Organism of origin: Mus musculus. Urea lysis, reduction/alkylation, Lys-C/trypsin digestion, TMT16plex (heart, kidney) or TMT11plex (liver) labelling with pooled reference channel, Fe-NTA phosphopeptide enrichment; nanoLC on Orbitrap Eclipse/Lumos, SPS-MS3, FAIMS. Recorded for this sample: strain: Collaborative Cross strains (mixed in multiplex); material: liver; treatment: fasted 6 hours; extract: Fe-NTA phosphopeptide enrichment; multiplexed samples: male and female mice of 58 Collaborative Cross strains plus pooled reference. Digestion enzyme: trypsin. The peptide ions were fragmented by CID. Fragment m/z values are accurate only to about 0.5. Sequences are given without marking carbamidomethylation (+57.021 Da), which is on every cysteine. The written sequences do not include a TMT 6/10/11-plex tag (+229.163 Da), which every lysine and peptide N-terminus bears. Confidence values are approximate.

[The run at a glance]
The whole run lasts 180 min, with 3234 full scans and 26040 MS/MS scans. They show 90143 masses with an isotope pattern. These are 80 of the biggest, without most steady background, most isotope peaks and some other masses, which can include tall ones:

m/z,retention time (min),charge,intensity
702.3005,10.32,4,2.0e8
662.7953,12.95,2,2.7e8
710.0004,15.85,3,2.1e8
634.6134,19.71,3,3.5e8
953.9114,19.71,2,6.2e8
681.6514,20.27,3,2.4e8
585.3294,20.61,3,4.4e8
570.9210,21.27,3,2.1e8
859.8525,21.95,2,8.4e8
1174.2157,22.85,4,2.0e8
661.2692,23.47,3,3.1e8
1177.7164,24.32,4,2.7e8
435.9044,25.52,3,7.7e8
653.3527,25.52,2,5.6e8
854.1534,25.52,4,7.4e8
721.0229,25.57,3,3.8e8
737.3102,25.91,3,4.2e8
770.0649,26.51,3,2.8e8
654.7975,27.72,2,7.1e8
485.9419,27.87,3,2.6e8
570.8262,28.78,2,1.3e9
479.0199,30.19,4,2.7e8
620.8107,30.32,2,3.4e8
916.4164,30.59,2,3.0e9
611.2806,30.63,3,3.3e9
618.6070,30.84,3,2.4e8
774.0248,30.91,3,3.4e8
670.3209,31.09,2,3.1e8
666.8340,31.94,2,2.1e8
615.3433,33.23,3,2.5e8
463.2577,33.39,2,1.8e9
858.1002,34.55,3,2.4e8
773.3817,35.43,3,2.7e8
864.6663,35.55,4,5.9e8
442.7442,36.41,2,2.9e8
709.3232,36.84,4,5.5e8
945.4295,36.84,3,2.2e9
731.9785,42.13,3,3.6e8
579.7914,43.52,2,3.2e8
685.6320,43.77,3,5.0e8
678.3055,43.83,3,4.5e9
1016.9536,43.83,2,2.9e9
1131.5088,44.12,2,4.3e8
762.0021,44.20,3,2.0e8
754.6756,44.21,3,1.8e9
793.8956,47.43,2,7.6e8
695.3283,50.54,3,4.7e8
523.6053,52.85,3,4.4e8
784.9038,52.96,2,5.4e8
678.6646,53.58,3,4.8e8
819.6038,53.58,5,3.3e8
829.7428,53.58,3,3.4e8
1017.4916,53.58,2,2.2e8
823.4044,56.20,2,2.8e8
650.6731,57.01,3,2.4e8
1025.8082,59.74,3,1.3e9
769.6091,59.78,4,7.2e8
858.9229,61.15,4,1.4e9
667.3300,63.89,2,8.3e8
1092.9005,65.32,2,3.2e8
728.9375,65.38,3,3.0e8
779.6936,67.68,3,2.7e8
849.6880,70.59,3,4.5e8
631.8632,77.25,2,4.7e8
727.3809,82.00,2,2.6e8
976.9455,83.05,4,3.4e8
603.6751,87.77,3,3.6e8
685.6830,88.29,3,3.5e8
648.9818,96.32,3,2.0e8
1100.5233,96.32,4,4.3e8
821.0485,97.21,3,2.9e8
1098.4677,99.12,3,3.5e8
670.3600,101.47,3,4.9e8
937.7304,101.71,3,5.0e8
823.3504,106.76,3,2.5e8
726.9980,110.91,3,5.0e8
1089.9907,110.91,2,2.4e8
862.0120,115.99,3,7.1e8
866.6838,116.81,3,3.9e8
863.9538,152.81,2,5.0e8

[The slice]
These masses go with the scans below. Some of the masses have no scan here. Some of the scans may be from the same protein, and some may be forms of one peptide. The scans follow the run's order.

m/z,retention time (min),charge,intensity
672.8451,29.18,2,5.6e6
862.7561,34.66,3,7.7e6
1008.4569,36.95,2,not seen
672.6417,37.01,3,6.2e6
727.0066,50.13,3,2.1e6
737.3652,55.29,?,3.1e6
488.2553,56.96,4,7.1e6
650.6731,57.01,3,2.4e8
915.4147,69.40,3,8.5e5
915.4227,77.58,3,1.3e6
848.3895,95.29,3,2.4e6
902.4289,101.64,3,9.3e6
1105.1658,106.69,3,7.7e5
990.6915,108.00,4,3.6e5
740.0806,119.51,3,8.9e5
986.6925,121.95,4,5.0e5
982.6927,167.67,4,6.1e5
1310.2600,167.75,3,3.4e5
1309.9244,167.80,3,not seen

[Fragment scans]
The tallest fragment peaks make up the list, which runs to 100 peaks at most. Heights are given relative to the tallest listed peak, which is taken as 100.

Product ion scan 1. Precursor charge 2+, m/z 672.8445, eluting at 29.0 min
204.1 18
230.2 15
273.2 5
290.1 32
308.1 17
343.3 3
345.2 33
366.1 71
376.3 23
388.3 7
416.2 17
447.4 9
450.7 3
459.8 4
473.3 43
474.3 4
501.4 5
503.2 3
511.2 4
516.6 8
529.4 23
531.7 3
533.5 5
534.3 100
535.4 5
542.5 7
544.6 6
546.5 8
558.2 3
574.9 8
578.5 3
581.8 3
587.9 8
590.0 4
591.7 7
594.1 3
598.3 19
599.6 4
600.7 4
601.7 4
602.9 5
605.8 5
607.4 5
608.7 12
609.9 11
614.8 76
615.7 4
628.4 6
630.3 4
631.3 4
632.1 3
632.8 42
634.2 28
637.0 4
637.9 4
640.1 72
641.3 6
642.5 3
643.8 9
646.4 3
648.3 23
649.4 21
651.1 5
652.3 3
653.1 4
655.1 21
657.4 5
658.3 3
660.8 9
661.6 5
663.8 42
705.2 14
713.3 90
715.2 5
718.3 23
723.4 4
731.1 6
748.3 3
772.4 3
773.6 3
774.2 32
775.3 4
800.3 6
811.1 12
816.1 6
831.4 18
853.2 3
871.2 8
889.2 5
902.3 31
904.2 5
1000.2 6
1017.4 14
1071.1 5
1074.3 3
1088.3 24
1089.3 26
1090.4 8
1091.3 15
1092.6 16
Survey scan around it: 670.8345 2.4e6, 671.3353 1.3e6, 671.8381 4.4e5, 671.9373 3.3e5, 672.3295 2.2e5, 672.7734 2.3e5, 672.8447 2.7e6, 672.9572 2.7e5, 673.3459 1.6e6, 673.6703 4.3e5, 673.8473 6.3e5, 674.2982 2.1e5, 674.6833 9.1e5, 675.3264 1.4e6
Leading candidate: DALS[Phospho]DSAK
Conf.: 99%
Competing matches: none close
Peak identities: 534.3 y(3) | 713.3 b(5)-H3PO4 | 663.8 parent-H2O++ | 345.2 b(1) | 529.4 b(3) | 718.3 y(5)-H3PO4 | 376.3 y(1) | 649.4 y(4) | 831.4 y(6)-H3PO4 | 416.2 b(2) | 447.4 y(2) | 388.3 a(2) | 501.4 a(3) | 535.4 y(3) iso1

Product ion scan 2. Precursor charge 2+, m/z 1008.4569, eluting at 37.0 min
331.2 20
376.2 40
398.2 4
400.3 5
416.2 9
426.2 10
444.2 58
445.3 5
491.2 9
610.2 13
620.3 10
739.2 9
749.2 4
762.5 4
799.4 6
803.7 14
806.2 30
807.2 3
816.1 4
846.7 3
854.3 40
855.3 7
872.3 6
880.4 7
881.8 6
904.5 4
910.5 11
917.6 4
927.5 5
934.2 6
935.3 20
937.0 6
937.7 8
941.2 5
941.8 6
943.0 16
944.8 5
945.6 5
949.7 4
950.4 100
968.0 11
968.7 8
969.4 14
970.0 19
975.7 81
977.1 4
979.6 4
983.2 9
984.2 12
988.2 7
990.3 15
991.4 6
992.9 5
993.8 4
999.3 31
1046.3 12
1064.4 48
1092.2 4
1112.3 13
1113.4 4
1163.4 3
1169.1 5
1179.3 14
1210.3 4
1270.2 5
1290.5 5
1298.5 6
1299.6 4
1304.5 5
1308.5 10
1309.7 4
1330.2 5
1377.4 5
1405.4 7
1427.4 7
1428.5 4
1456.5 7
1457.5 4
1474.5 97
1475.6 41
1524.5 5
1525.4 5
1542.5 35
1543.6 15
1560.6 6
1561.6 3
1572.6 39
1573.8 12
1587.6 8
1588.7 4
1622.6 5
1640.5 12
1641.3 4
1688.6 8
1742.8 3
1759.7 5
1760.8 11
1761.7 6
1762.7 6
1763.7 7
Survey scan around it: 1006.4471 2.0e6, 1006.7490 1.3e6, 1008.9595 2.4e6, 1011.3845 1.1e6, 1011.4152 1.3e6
Leading candidate: TLPS[Phospho]EDEEGEEDK
Conf.: 99%
Competing matches: none close
Peak identities: 1474.5 y(11)-H3PO4 | 444.2 b(2) | 1064.4 y(7) | 376.2 y(1) | 854.3 b(6)-H3PO4 | 1572.6 y(11) | 1542.5 b(12)-H3PO4 | 999.3 parent-H2O++ | 806.2 y(5) | 935.3 y(6) | 331.2 b(1) | 1543.6 b(12)-H3PO4 iso1 | 1179.3 y(8) | 1112.3 b(8)-H3PO4 | 610.2 b(4)-H3PO4 | 1640.5 b(12) | 1046.3 y(7)-H2O | 620.3 y(3) | 426.2 b(2)-H2O | 1308.5 y(9) | 739.2 b(5)-H3PO4 | 491.2 y(2) | 416.2 a(2) | 1587.6 y(12)-H3PO4 | 1427.4 b(11)-H3PO4 | 855.3 b(6)-H3PO4 iso1 | 1298.5 b(10)-H3PO4 | 1290.5 y(9)-H2O | 1377.4 y(10)-H3PO4 | 445.3 b(2) iso1 | 1622.6 b(12)-H2O | 1299.6 b(10)-H3PO4 iso1 | 1113.4 b(8)-H3PO4 iso1 | 749.2 y(4) | 1210.3 b(8) | 1428.5 b(11)-H3PO4 iso1 | 1588.7 y(12)-H3PO4 iso1 | 1641.3 b(12) iso1 | 807.2 y(5) iso1

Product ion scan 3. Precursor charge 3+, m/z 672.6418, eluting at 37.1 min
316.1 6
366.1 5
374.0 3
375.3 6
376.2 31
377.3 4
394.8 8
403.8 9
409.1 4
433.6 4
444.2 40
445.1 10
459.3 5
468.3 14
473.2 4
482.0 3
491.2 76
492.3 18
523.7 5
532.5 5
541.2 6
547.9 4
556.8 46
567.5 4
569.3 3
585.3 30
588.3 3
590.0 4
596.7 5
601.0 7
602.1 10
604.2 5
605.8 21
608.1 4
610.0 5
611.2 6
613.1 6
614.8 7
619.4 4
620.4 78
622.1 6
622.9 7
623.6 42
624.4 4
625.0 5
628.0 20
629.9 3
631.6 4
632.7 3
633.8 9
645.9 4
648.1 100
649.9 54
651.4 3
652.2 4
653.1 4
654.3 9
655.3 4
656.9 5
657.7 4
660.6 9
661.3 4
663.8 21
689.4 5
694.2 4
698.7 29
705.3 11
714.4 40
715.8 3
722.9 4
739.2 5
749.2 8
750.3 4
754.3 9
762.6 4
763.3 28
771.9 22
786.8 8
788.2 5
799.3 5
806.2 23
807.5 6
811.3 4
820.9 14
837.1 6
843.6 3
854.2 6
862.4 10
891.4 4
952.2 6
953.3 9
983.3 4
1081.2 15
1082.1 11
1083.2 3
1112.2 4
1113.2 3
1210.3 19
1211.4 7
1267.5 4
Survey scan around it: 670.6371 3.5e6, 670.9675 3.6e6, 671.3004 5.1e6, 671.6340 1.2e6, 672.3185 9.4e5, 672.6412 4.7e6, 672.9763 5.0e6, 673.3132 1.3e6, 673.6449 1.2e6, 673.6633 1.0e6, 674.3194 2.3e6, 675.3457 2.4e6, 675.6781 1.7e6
Same neutral mass as scan 2, at another charge and at about the same time. Shared peaks include scan 2's b(2), b(8), y(1), y(2), y(3), y(4) and y(5).
Leading candidate: TLPS[Phospho]EDEEGEEDK
Conf.: 98%
Competing matches: none close
Peak identities: 620.4 y(3) | 491.2 y(2) | 649.9 b(10)-H3PO4++ | 556.8 b(8)-H3PO4++ | 444.2 b(2) | 714.4 b(11)-H3PO4++ | 376.2 y(1) | 585.3 b(9)-H3PO4++ | 698.7 b(10)++ | 763.3 b(11)++ | 806.2 y(5) | 771.9 b(12)-H3PO4++ | 605.8 b(8)++ | 1210.3 b(8) | 1081.2 b(7) | 468.3 y(6)++ | 820.9 b(12)++ | 1082.1 b(7) iso1 | 445.1 b(2) iso1 | 602.1 y(3)-H2O | 403.8 y(5)++ | 754.3 b(11)-H2O++ | 786.8 y(11)++ | 749.2 y(4) | 1211.4 b(8) iso1 | 952.2 b(6) | 473.2 y(2)-H2O | 1267.5 b(9) | 377.3 y(1) iso1 | 983.3 b(7)-H3PO4 | 750.3 y(4) iso1

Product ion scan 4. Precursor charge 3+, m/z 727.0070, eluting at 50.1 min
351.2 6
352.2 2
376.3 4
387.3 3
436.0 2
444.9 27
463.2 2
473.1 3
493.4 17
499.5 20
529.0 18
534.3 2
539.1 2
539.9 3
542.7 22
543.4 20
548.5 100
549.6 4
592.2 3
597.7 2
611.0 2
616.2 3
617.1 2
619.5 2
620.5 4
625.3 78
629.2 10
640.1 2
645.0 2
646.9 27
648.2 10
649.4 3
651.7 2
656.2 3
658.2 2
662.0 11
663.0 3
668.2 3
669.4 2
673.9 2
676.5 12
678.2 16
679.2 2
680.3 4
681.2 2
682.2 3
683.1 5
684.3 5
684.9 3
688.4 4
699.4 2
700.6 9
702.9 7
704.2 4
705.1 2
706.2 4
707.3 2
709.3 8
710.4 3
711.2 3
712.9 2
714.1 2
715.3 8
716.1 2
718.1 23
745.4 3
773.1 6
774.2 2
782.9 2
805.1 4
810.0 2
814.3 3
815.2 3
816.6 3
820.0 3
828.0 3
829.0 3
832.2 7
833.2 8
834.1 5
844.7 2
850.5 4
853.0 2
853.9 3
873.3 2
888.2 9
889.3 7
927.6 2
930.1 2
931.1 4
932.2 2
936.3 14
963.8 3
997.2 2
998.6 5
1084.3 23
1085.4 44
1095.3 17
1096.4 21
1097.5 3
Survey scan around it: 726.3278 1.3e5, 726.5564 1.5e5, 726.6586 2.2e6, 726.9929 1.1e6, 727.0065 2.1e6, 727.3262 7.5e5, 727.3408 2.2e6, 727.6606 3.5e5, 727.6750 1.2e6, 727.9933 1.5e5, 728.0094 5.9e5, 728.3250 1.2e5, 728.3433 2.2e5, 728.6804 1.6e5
Leading candidate: DHYQDPVPGIT[Phospho]PSSSNR
Conf.: 85%
Competing matches: DHYQDPVPGITPS[Phospho]SSNR [10%]
Same sequence; the site is what is uncertain.
Peak identities for the leading candidate: 548.5 y(10)++ | 444.9 b(5)++ or y(4)-H2O | 718.1 b(11)-H3PO4++ | 1084.3 b(7) | 542.7 b(7)++ | 1096.4 y(11)-H3PO4 | 499.5 y(9)++ or y(10)-H3PO4++ | 493.4 b(6)++ | 1095.3 y(10) | 676.5 b(10)++ | 629.2 y(6)-H2O | 888.2 b(5) | 773.1 b(4) | 1097.5 y(11)-H3PO4 iso1 | 645.0 b(3) | 774.2 b(4) iso1

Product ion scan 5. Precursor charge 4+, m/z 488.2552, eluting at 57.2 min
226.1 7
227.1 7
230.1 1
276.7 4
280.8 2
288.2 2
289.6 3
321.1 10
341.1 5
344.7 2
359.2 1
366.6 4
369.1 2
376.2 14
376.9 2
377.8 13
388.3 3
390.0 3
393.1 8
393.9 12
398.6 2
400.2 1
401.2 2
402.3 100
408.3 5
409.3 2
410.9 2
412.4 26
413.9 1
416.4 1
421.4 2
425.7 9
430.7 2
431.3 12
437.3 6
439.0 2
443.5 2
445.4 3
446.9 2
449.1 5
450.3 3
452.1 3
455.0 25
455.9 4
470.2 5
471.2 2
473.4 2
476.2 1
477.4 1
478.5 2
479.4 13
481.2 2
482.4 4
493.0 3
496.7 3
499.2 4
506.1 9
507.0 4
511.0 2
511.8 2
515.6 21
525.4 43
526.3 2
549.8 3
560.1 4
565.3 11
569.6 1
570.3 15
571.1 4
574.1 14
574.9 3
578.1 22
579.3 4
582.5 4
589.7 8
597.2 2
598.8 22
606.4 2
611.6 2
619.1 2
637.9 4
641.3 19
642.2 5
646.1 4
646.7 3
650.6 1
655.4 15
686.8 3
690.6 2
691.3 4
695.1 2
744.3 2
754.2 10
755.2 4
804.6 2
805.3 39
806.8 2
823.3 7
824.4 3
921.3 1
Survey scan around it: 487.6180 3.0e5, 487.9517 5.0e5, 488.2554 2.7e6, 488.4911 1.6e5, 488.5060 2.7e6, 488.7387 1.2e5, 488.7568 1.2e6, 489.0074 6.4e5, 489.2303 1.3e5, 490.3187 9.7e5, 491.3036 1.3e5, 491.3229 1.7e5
Leading candidate: APTAALS[Phospho]PEPQDSK
Conf.: 99%
Competing matches: none close
Peak identities: 402.3 y(5)++ | 525.4 b(9)-H3PO4++ | 412.4 b(7)-H3PO4++ | 598.8 y(8)++ | 578.1 y(3) | 515.6 y(7)++ | 641.3 b(5) | 655.4 y(9)++ | 570.3 b(4) | 376.2 y(1) | 574.1 b(9)++ or b(10)-H3PO4++ | 377.8 b(6)++ | 565.3 b(9)-H2O++ | 321.1 b(5)++ | 642.2 b(5) iso1 | 571.1 b(4) iso1 | 579.3 y(3) iso1 | 499.2 b(3) | 481.2 b(3)-H2O

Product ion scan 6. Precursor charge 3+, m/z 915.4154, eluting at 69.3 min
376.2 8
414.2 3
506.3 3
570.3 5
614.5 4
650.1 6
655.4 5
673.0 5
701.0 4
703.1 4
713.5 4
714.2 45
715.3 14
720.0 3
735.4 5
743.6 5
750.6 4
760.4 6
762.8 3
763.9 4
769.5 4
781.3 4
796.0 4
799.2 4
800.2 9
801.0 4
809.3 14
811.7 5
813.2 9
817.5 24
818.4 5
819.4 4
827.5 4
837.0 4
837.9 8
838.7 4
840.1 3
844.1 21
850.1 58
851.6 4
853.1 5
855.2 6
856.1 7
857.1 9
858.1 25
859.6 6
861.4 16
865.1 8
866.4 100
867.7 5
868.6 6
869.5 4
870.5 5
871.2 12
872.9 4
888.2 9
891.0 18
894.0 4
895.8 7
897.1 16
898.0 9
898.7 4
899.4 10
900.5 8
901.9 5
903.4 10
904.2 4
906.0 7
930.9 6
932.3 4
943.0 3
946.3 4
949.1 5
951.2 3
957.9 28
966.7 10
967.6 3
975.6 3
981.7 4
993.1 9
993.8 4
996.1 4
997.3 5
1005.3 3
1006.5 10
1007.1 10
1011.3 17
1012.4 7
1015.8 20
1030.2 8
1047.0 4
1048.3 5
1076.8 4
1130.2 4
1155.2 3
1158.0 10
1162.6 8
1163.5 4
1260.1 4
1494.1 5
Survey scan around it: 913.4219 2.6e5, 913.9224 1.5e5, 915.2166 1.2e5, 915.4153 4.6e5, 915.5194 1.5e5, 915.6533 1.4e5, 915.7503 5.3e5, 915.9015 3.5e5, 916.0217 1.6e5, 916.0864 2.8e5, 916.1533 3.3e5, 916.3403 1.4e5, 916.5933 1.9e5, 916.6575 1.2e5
Leading candidate: AIEDEGGNPDEIEVT[Phospho]SECNK
Conf.: 75%
Competing matches: AIEDEGGNPDEIEVTS[Phospho]ECNK [20%]
Same sequence; the site is what is uncertain.
Peak identities for the leading candidate: 866.4 y(5) | 891.0 b(15)-H3PO4++ | 800.2 b(13)++ | 376.2 y(1) | 901.9 y(14)-H3PO4++ | 414.2 b(2)

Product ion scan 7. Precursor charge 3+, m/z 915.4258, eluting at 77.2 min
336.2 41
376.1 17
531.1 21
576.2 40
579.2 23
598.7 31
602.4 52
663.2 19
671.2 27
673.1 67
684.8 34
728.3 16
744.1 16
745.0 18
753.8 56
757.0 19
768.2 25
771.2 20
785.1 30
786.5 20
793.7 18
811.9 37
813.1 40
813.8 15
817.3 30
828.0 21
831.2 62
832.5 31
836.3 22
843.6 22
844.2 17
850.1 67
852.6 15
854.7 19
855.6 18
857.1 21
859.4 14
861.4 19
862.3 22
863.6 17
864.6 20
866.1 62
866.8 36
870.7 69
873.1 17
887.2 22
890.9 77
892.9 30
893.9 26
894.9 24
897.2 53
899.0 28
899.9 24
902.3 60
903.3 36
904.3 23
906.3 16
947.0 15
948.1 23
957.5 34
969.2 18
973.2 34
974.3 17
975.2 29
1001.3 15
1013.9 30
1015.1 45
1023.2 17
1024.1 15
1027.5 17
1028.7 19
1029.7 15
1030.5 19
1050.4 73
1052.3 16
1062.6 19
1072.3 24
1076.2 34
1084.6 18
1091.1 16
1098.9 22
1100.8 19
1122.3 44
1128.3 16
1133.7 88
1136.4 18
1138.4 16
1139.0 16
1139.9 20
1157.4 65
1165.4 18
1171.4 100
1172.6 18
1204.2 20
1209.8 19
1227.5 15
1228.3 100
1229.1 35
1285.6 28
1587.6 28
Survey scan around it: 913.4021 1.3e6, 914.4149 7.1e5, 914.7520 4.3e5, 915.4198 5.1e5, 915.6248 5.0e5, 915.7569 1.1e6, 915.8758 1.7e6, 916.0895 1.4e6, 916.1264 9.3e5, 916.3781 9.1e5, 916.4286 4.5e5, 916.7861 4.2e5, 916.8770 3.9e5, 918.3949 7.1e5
Leading candidate: SVCPGTSGFSS[Phospho]PNPSAASAAAQEVR
Conf.: 90%
Competing matches: SVCPGTSGFS[Phospho]SPNPSAASAAAQEVR [5%]
Same sequence; the site is what is uncertain.
Peak identities for the leading candidate: 1171.4 b(22)++ | 673.1 b(4) or y(6) | 1157.4 y(12) | 831.2 b(6) or y(8) | 902.3 y(9) | 1122.3 b(9) | 576.2 b(3) | 811.9 y(16)++ | 903.3 y(9) iso1 | 973.2 y(10) | 684.8 y(14)++ | 957.5 y(19)++ or b(17)++ | 785.1 b(13)-H2O++ | 975.2 b(8) | 1285.6 b(24)++ | 1587.6 b(13) | 768.2 y(15)++ | 1072.3 b(20)++ | 579.2 y(12)++ | 836.3 y(17)-H3PO4++ | 531.1 y(4) | 1165.4 y(24)-H3PO4++ or y(23)++ | 793.7 b(14)-H3PO4++ | 974.3 y(10) iso1 | 744.1 y(7) | 728.3 b(12)-H2O++

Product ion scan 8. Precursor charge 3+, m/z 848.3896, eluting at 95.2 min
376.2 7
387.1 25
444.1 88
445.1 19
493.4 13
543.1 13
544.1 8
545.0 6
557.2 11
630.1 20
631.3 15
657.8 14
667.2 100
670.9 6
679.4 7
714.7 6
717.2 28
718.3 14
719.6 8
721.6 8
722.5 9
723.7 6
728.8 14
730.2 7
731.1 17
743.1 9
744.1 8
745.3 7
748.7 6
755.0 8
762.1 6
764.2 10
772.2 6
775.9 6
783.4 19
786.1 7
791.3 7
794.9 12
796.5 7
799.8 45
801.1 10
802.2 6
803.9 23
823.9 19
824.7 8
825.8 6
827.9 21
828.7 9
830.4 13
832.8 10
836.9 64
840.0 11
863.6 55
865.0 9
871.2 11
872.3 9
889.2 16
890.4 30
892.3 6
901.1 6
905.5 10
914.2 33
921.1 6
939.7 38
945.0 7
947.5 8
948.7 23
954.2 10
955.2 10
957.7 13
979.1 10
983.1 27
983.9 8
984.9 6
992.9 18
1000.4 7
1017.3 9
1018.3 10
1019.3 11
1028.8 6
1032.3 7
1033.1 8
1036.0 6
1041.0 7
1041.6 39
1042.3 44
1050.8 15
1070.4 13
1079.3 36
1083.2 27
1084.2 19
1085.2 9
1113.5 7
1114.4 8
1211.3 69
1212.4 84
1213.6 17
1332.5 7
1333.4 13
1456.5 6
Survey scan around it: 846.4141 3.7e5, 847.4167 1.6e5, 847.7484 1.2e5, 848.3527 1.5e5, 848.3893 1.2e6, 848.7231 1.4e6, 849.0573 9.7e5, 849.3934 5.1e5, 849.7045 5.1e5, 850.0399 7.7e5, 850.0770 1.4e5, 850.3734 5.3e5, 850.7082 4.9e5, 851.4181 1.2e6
Leading candidate: EEGS[Phospho]ELEQPFAQATSSVGPDR
Conf.: 99%
Competing matches: none close
Peak identities: 667.2 y(13)++ | 444.1 y(4) | 1211.3 b(8) | 863.6 b(13)++ | 1041.6 b(17)-H2O++ | 1079.3 b(18)++ | 914.2 b(14)++ | 717.2 y(7) | 1083.2 b(7) | 387.1 y(3) | 827.9 b(12)++ | 630.1 y(6) | 445.1 y(4) iso1 | 1084.2 b(7) iso1 | 889.2 y(9) | 1050.8 b(17)++ | 657.8 y(13)-H2O++ | 718.3 y(7) iso1 | 543.1 y(5) | 957.7 b(15)++ | 954.2 b(6) | 743.1 b(5)-H3PO4 | 1017.3 y(10) | 865.0 b(14)-H3PO4++ | 1332.5 y(13) | 679.4 b(10)-H3PO4++ | 1113.5 b(8)-H3PO4 | 1028.8 y(19)++ | 714.7 b(11)-H3PO4++

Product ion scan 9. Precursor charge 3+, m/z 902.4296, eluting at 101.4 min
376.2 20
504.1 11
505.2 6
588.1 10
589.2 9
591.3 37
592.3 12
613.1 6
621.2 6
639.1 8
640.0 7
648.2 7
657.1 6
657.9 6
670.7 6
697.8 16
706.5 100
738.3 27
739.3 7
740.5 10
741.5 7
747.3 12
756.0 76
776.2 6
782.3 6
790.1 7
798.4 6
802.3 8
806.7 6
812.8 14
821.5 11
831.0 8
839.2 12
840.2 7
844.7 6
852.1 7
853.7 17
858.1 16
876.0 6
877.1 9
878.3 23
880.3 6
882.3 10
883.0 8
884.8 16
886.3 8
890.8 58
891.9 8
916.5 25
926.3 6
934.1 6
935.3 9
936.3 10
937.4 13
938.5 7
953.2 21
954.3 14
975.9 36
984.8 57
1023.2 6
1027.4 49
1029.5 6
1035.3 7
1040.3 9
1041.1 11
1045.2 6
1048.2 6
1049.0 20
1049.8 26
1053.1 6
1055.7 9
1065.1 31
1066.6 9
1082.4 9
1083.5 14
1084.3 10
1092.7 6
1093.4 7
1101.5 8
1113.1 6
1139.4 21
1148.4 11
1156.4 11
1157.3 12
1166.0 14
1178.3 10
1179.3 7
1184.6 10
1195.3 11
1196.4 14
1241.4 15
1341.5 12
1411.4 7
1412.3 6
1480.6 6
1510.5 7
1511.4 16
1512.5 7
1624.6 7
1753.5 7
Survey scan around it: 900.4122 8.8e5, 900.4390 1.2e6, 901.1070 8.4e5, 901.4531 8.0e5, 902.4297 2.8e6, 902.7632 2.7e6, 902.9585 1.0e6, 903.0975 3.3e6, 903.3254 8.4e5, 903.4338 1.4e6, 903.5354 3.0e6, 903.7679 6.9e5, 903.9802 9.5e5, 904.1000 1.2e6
Leading candidate: SDSS[Phospho]PEENGQAVLENTFSQK
Conf.: 75%
Competing matches: SDS[Phospho]SPEENGQAVLENTFSQK [15%]
Same sequence; the site is what is uncertain.
Peak identities for the leading candidate: 706.5 b(11)++ | 756.0 b(12)++ | 984.8 b(16)++ | 591.3 y(3) | 738.3 y(4) | 1049.0 b(17)-H2O++ | 376.2 y(1) | 884.8 b(15)-H3PO4++ | 812.8 b(13)++ | 592.3 y(3) iso1 | 839.2 y(5) | 504.1 y(2) | 1041.1 b(7) | 1156.4 b(19)-H2O++ | 821.5 y(5)-H2O | 588.1 b(4)-H3PO4 | 936.3 y(6)-NH3 | 1082.4 y(7) | 877.1 b(14)++ | 1101.5 b(18)++ | 840.2 y(5) iso1 | 1510.5 b(12) | 739.3 y(4) iso1 | 1411.4 b(11) | 934.1 b(15)++ | 1412.3 b(11) iso1 | 776.2 y(12)++ | 670.7 b(10)++ | 657.1 b(11)-H3PO4++ | 1045.2 y(17)-H3PO4++

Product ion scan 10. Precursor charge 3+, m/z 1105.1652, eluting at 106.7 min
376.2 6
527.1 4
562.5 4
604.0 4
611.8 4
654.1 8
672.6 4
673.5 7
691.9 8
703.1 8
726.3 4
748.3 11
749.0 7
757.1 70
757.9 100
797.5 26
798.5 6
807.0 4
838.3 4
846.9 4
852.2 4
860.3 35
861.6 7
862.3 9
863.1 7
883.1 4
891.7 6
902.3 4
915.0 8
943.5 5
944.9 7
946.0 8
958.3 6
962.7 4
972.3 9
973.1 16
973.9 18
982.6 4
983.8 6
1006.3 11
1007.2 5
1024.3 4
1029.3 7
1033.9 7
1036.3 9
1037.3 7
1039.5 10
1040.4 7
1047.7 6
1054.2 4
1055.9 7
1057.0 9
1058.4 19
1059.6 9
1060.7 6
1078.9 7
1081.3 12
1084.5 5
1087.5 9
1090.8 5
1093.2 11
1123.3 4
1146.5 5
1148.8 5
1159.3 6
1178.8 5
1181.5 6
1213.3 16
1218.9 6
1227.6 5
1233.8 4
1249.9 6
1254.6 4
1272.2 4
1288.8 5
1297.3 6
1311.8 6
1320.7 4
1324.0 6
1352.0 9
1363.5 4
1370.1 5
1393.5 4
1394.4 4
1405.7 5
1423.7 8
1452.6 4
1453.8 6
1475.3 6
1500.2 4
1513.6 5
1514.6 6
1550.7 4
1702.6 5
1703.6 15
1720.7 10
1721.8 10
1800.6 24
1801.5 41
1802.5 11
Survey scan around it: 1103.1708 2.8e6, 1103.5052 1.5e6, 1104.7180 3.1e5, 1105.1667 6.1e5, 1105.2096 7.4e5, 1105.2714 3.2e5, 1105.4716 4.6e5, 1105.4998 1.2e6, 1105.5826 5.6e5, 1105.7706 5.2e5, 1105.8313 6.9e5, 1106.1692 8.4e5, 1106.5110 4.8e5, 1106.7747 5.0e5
Leading candidate: YSLVDQTSGDQSPLPPCT[Phospho]PTPPCAEMR
Conf.: 40%
Competing matches: YSLVDQTSGDQS[Phospho]PLPPCTPTPPCAEMR [40%]
Same sequence; the site is what is uncertain.
Peak identities for the leading candidate: 860.3 y(7) | 797.5 y(13)++ | 1058.4 y(9) | 748.3 y(13)-H3PO4++ | 1721.8 b(14) iso1 | 1720.7 b(14) | 1352.0 y(24)-H2O++ | 1036.3 b(7) | 1423.7 b(11) | 946.0 y(16)++ | 1037.3 b(7) iso1 | 902.3 y(15)++

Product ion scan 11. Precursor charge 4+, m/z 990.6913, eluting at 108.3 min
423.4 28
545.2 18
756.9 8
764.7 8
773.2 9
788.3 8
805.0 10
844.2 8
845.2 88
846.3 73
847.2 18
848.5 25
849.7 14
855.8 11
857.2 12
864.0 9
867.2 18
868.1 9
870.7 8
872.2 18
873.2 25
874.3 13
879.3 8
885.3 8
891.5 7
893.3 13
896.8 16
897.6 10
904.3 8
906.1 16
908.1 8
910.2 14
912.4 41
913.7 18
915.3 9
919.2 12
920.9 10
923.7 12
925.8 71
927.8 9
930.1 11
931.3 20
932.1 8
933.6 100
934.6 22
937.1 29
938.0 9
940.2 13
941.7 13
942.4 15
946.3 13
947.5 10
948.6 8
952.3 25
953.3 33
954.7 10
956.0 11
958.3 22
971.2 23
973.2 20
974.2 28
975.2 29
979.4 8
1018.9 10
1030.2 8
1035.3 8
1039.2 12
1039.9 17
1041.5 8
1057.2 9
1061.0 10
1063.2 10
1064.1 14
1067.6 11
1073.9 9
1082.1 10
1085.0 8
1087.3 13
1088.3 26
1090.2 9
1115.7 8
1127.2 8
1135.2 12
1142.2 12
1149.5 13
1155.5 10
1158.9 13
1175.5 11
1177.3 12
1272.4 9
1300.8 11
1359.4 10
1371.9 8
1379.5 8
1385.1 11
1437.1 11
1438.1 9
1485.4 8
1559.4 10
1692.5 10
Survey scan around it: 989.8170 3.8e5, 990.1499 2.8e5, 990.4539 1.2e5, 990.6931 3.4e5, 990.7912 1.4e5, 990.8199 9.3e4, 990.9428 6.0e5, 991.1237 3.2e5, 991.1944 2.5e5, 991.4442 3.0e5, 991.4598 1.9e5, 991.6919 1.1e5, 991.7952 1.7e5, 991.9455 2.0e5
Leading candidate: DTVNNVDTSSS[Phospho]DFTM[Oxidation]LQEM[Oxidation]EEASLEPENEK
Conf.: 35%
Competing matches: DTVNNVDTSS[Phospho]SDFTM[Oxidation]LQEM[Oxidation]EEASLEPENEK [35%]; DTVNNVDTS[Phospho]SSDFTM[Oxidation]LQEM[Oxidation]EEASLEPENEK [10%]
Same sequence; the site is what is uncertain.
Peak identities for the leading candidate: 845.2 y(5) | 974.2 y(6) | 1088.3 b(8) | 545.2 b(3) | 872.2 b(6) | 1087.3 y(7) | 1135.2 y(17)++ | 1175.5 b(9) | 1437.1 b(23)++ | 1155.5 b(18)++ | 773.2 b(5) | 1085.0 y(16)++ | 844.2 a(6)

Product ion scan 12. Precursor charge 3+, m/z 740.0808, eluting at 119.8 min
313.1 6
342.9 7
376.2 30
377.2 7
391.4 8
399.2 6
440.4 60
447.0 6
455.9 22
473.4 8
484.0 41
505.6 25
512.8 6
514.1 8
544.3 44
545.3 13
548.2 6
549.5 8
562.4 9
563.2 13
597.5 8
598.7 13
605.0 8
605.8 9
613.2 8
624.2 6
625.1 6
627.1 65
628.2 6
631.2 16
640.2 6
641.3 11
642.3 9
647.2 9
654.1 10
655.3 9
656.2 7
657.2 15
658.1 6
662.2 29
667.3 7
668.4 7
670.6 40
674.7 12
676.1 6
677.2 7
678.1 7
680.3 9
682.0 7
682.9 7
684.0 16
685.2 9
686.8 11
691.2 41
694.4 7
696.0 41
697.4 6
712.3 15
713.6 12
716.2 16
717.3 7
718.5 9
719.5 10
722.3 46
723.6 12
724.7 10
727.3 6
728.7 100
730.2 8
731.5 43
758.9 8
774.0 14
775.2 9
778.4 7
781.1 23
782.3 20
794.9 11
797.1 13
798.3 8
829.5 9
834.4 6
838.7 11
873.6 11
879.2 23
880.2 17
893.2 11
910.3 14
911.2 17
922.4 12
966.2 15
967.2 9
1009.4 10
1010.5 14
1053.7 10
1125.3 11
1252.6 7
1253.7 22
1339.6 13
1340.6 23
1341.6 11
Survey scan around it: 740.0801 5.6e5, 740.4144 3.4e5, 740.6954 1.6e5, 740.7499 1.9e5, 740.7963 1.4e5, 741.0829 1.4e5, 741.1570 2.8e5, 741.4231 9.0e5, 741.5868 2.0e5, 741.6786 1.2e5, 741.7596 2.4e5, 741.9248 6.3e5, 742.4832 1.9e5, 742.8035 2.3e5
Leading candidate: NQLVLIVNESPAS[Phospho]PAK
Conf.: 99%
Competing matches: none close
Peak identities: 627.1 b(9)++ | 440.4 y(6)++ | 544.3 y(3) | 484.0 y(7)++ | 670.6 b(10)++ | 376.2 y(1) | 879.2 y(6) | 966.2 y(7) | 1339.6 b(10) | 545.3 y(3) iso1 | 1009.4 b(7) | 967.2 y(7) iso1 | 562.4 b(8)++ | 613.2 y(4)-H3PO4 | 1252.6 b(9) | 667.3 b(4)-NH3 | 377.2 y(1) iso1 | 548.2 y(8)++ | 447.0 y(2)

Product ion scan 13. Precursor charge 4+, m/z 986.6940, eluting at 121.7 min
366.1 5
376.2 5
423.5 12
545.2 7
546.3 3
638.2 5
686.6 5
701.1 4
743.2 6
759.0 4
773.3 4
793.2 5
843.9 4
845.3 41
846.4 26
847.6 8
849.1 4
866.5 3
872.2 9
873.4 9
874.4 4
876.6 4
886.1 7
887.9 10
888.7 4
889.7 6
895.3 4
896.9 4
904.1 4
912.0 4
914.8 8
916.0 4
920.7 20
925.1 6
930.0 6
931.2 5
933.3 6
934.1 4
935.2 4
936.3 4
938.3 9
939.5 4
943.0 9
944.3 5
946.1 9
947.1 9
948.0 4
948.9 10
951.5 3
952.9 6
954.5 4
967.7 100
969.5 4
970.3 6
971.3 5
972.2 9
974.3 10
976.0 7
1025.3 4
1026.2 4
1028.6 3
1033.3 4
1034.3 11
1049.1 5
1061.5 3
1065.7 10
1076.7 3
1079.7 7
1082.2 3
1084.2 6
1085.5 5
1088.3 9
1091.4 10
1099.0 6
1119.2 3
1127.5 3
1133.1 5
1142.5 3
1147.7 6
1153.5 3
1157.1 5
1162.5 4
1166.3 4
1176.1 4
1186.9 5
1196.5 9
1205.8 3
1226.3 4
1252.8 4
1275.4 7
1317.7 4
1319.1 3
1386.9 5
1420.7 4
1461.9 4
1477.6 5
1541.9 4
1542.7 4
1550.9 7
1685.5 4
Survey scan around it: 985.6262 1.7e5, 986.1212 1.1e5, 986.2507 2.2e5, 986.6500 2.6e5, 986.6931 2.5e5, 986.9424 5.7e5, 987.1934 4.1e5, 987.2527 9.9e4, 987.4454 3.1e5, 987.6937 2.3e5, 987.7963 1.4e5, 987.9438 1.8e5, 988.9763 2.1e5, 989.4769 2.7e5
Leading candidate: DTVNNVDTS[Phospho]SSDFTMLQEM[Oxidation]EEASLEPENEK
Conf.: 25%
Competing matches: DTVNNVDTSSS[Phospho]DFTMLQEM[Oxidation]EEASLEPENEK [20%]; DTVNNVDTSS[Phospho]SDFTMLQEM[Oxidation]EEASLEPENEK [20%]; DTVNNVDTSS[Phospho]SDFTM[Oxidation]LQEMEEASLEPENEK [10%]
Same sequence; the site is what is uncertain.
Peak identities for the leading candidate: 845.3 y(5) | 846.4 y(5) iso1 | 423.5 y(5)++ | 1034.3 b(17)-H3PO4++ | 974.3 y(6) | 872.2 b(6) | 1088.3 b(8) | 545.2 b(3) | 376.2 y(1) | 773.3 b(5) | 546.3 b(3) iso1

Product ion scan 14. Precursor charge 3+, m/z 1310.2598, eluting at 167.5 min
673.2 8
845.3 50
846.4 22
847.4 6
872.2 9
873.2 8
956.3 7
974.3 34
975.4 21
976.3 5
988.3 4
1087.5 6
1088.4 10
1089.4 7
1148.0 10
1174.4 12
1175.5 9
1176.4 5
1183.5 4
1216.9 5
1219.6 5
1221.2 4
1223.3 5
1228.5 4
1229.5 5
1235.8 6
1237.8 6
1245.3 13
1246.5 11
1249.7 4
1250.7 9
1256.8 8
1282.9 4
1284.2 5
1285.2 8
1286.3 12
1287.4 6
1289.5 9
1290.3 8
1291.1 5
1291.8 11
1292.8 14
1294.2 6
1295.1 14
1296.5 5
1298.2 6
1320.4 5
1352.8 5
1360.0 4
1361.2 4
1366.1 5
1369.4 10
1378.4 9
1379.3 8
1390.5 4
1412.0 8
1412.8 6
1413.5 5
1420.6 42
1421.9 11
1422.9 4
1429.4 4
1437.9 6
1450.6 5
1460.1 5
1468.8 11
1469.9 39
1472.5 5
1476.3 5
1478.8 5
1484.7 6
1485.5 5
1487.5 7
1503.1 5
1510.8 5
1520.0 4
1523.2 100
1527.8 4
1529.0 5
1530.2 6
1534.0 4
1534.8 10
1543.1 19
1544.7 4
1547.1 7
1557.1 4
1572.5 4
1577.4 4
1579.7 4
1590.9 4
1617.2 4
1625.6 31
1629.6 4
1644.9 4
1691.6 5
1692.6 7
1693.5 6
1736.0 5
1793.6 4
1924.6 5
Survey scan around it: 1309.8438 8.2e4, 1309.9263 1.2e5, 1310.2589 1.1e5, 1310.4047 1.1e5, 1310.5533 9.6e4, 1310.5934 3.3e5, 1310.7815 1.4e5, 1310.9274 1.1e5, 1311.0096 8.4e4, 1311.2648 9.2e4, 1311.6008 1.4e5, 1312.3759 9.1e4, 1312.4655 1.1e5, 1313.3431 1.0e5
Leading candidate: DTVNNVDTSSS[Phospho]DFTMLQEMEEASLEPENEK isolated at M+1
Conf.: 25%
Competing matches: DTVNNVDTSS[Phospho]SDFTMLQEMEEASLEPENEK isolated at M+1 [25%]; DTVNNVDTS[Phospho]SSDFTMLQEMEEASLEPENEK isolated at M+1 [10%]; DTVNNVDT[Phospho]SSSDFTMLQEMEEASLEPENEK isolated at M+1 [5%]
Same sequence; the site is what is uncertain.
Peak identities for the leading candidate: 845.3 y(5) | 1420.6 y(22)++ | 974.3 y(6) | 846.4 y(5) iso1 | 975.4 y(6) iso1 | 1292.8 b(21)-H3PO4++ | 1174.4 y(8) | 1148.0 b(18)++ | 1088.4 b(8) | 956.3 y(6)-H2O | 1089.4 b(8) iso1 | 1087.5 y(7) | 1691.6 b(13) | 1429.4 b(11)

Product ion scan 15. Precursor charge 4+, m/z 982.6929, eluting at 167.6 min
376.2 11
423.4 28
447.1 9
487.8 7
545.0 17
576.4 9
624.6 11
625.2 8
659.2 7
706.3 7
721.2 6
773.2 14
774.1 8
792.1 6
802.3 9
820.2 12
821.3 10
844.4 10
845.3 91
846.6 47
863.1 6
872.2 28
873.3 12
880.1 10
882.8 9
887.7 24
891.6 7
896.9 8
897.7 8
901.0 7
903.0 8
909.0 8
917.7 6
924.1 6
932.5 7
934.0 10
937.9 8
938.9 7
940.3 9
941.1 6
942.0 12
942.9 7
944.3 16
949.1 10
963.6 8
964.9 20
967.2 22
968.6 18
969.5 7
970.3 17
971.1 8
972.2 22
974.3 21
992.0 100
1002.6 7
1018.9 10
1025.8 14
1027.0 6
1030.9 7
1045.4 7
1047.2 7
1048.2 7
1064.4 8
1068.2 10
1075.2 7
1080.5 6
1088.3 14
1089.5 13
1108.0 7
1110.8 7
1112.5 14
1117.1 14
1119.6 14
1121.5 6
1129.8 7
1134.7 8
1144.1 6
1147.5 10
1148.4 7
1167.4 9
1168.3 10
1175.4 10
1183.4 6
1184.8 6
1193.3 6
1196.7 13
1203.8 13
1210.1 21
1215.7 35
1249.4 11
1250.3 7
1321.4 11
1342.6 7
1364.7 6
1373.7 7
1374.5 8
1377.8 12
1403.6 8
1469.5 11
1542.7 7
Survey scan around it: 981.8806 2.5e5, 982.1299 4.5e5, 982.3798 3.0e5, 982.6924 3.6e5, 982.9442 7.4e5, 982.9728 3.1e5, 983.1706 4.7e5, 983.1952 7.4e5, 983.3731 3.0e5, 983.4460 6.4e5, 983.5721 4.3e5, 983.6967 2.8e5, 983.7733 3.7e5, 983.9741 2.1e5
Leading candidate: DTVNNVDTSS[Phospho]SDFTMLQEMEEASLEPENEK
Conf.: 30%
Competing matches: DTVNNVDTS[Phospho]SSDFTMLQEMEEASLEPENEK [25%]; DTVNNVDTSSS[Phospho]DFTMLQEMEEASLEPENEK [25%]; DTVNNVDTSSSDFT[Phospho]MLQEMEEASLEPENEK [10%]
Same sequence; the site is what is uncertain.
Peak identities for the leading candidate: 845.3 y(5) | 846.6 b(13)++ | 872.2 b(6) | 974.3 y(6) | 970.3 b(7)-NH3 or b(16)-H3PO4++ | 1088.3 b(8) | 773.2 b(5) | 1203.8 b(19)-H2O++ | 873.3 b(6) iso1 | 376.2 y(1) | 1147.5 b(18)++ | 1068.2 y(16)++ | 1175.4 b(9) | 1018.9 b(16)++ | 1374.5 y(10) | 774.1 b(5) iso1 | 659.2 b(4) | 487.8 y(6)++

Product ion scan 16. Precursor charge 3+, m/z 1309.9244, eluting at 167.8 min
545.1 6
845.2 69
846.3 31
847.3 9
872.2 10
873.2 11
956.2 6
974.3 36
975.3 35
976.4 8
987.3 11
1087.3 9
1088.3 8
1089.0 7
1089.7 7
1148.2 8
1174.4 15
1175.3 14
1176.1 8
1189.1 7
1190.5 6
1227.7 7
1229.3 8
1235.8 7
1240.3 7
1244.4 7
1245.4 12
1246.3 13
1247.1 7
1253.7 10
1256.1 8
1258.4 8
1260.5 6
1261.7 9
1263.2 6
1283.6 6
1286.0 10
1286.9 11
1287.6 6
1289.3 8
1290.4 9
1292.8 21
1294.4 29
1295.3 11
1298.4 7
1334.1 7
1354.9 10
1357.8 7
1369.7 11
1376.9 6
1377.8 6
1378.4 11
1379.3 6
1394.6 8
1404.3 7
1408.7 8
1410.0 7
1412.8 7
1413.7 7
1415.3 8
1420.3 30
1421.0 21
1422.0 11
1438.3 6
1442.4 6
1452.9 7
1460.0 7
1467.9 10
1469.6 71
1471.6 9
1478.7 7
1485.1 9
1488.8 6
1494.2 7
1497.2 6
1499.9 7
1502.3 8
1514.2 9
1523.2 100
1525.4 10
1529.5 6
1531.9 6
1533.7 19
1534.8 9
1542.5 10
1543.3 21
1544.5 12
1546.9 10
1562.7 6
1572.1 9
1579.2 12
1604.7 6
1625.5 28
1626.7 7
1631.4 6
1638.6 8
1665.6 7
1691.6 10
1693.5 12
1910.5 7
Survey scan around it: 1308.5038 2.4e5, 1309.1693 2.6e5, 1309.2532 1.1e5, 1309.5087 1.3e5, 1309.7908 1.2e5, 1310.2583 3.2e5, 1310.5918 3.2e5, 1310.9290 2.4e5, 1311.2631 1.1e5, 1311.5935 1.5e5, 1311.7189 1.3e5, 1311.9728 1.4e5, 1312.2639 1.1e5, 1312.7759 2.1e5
Leading candidate: DTVNNVDTSS[Phospho]SDFTMLQEMEEASLEPENEK
Conf.: 30%
Competing matches: DTVNNVDTSSS[Phospho]DFTMLQEMEEASLEPENEK [30%]; DTVNNVDTS[Phospho]SSDFTMLQEMEEASLEPENEK [15%]
Same sequence; the site is what is uncertain.
Peak identities for the leading candidate: 845.2 y(5) | 974.3 y(6) | 846.3 y(5) iso1 | 1420.3 y(22)++ | 1292.8 b(21)-H3PO4++ | 1174.4 y(8) | 1175.3 y(8) iso1 | 1245.4 y(9) | 987.3 b(7) | 1691.6 b(13) | 1542.5 b(25)++ | 872.2 b(6) | 1087.3 y(7) | 1244.4 b(10)-H3PO4 | 545.1 b(3) | 1376.9 y(21)++

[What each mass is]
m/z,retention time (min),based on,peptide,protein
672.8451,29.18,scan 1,DALS[Phospho]DSAK,Golgb1
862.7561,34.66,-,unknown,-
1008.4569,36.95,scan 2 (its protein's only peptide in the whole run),TLPS[Phospho]EDEEGEEDK,Syne1 (rests on one peptide)
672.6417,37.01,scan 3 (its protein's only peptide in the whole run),TLPS[Phospho]EDEEGEEDK,Syne1 (rests on one peptide)
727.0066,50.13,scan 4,DHYQDPVPGIT[Phospho]PSSSNR (site uncertain),Supt6h
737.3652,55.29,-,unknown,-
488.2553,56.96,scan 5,APTAALS[Phospho]PEPQDSK,Safb (or a close relative)
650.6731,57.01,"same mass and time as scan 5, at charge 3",APTAALS[Phospho]PEPQDSK,Safb (or a close relative)
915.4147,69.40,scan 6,AIEDEGGNPDEIEVT[Phospho]SECNK (site uncertain),Safb
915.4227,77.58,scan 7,SVCPGTSGFSS[Phospho]PNPSAASAAAQEVR (site uncertain),Cul4b
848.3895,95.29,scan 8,EEGS[Phospho]ELEQPFAQATSSVGPDR,Safb (or a close relative)
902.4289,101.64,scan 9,SDSS[Phospho]PEENGQAVLENTFSQK (site uncertain),Golgb1
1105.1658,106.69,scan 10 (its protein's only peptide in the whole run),YSLVDQTSGDQSPLPPCT[Phospho]PTPPCAEMR (only a guess),"Ptpn11, if the peptide is right (rests on one peptide)"
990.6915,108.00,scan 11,DTVNNVDTSSS[Phospho]DFTM[Oxidation]LQEM[Oxidation]EEASLEPENEK (only a guess),"Safb, if the peptide is right"
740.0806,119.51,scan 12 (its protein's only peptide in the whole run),NQLVLIVNESPAS[Phospho]PAK,Sall1 (rests on one peptide)
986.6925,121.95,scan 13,DTVNNVDTS[Phospho]SSDFTMLQEM[Oxidation]EEASLEPENEK (only a guess),"Safb, if the peptide is right"
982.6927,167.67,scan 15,DTVNNVDTSS[Phospho]SDFTMLQEMEEASLEPENEK (site uncertain),Safb
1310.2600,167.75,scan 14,DTVNNVDTSSS[Phospho]DFTMLQEMEEASLEPENEK isolated at M+1 (only a guess),"Safb, if the peptide is right"
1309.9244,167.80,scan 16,DTVNNVDTSS[Phospho]SDFTMLQEMEEASLEPENEK (only a guess),"Safb, if the peptide is right"

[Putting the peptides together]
- Scans 1 and 9: 2 peptides of Golgb1 protein (Golgb1, B2RWW2). These scans cover residues 546-565 and 1789-1796 of its 3238 residues.
- Scans 5, 6, 8 and 15: 4 peptides of Scaffold attachment factor B1 (Safb, D3YXK2). These scans cover residues 64-83, 187-216, 232-252 and 360-373 of its 937 residues. 2 of the peptides could also come from a close relative. Scans 11, 13, 14 and 16 may belong here too.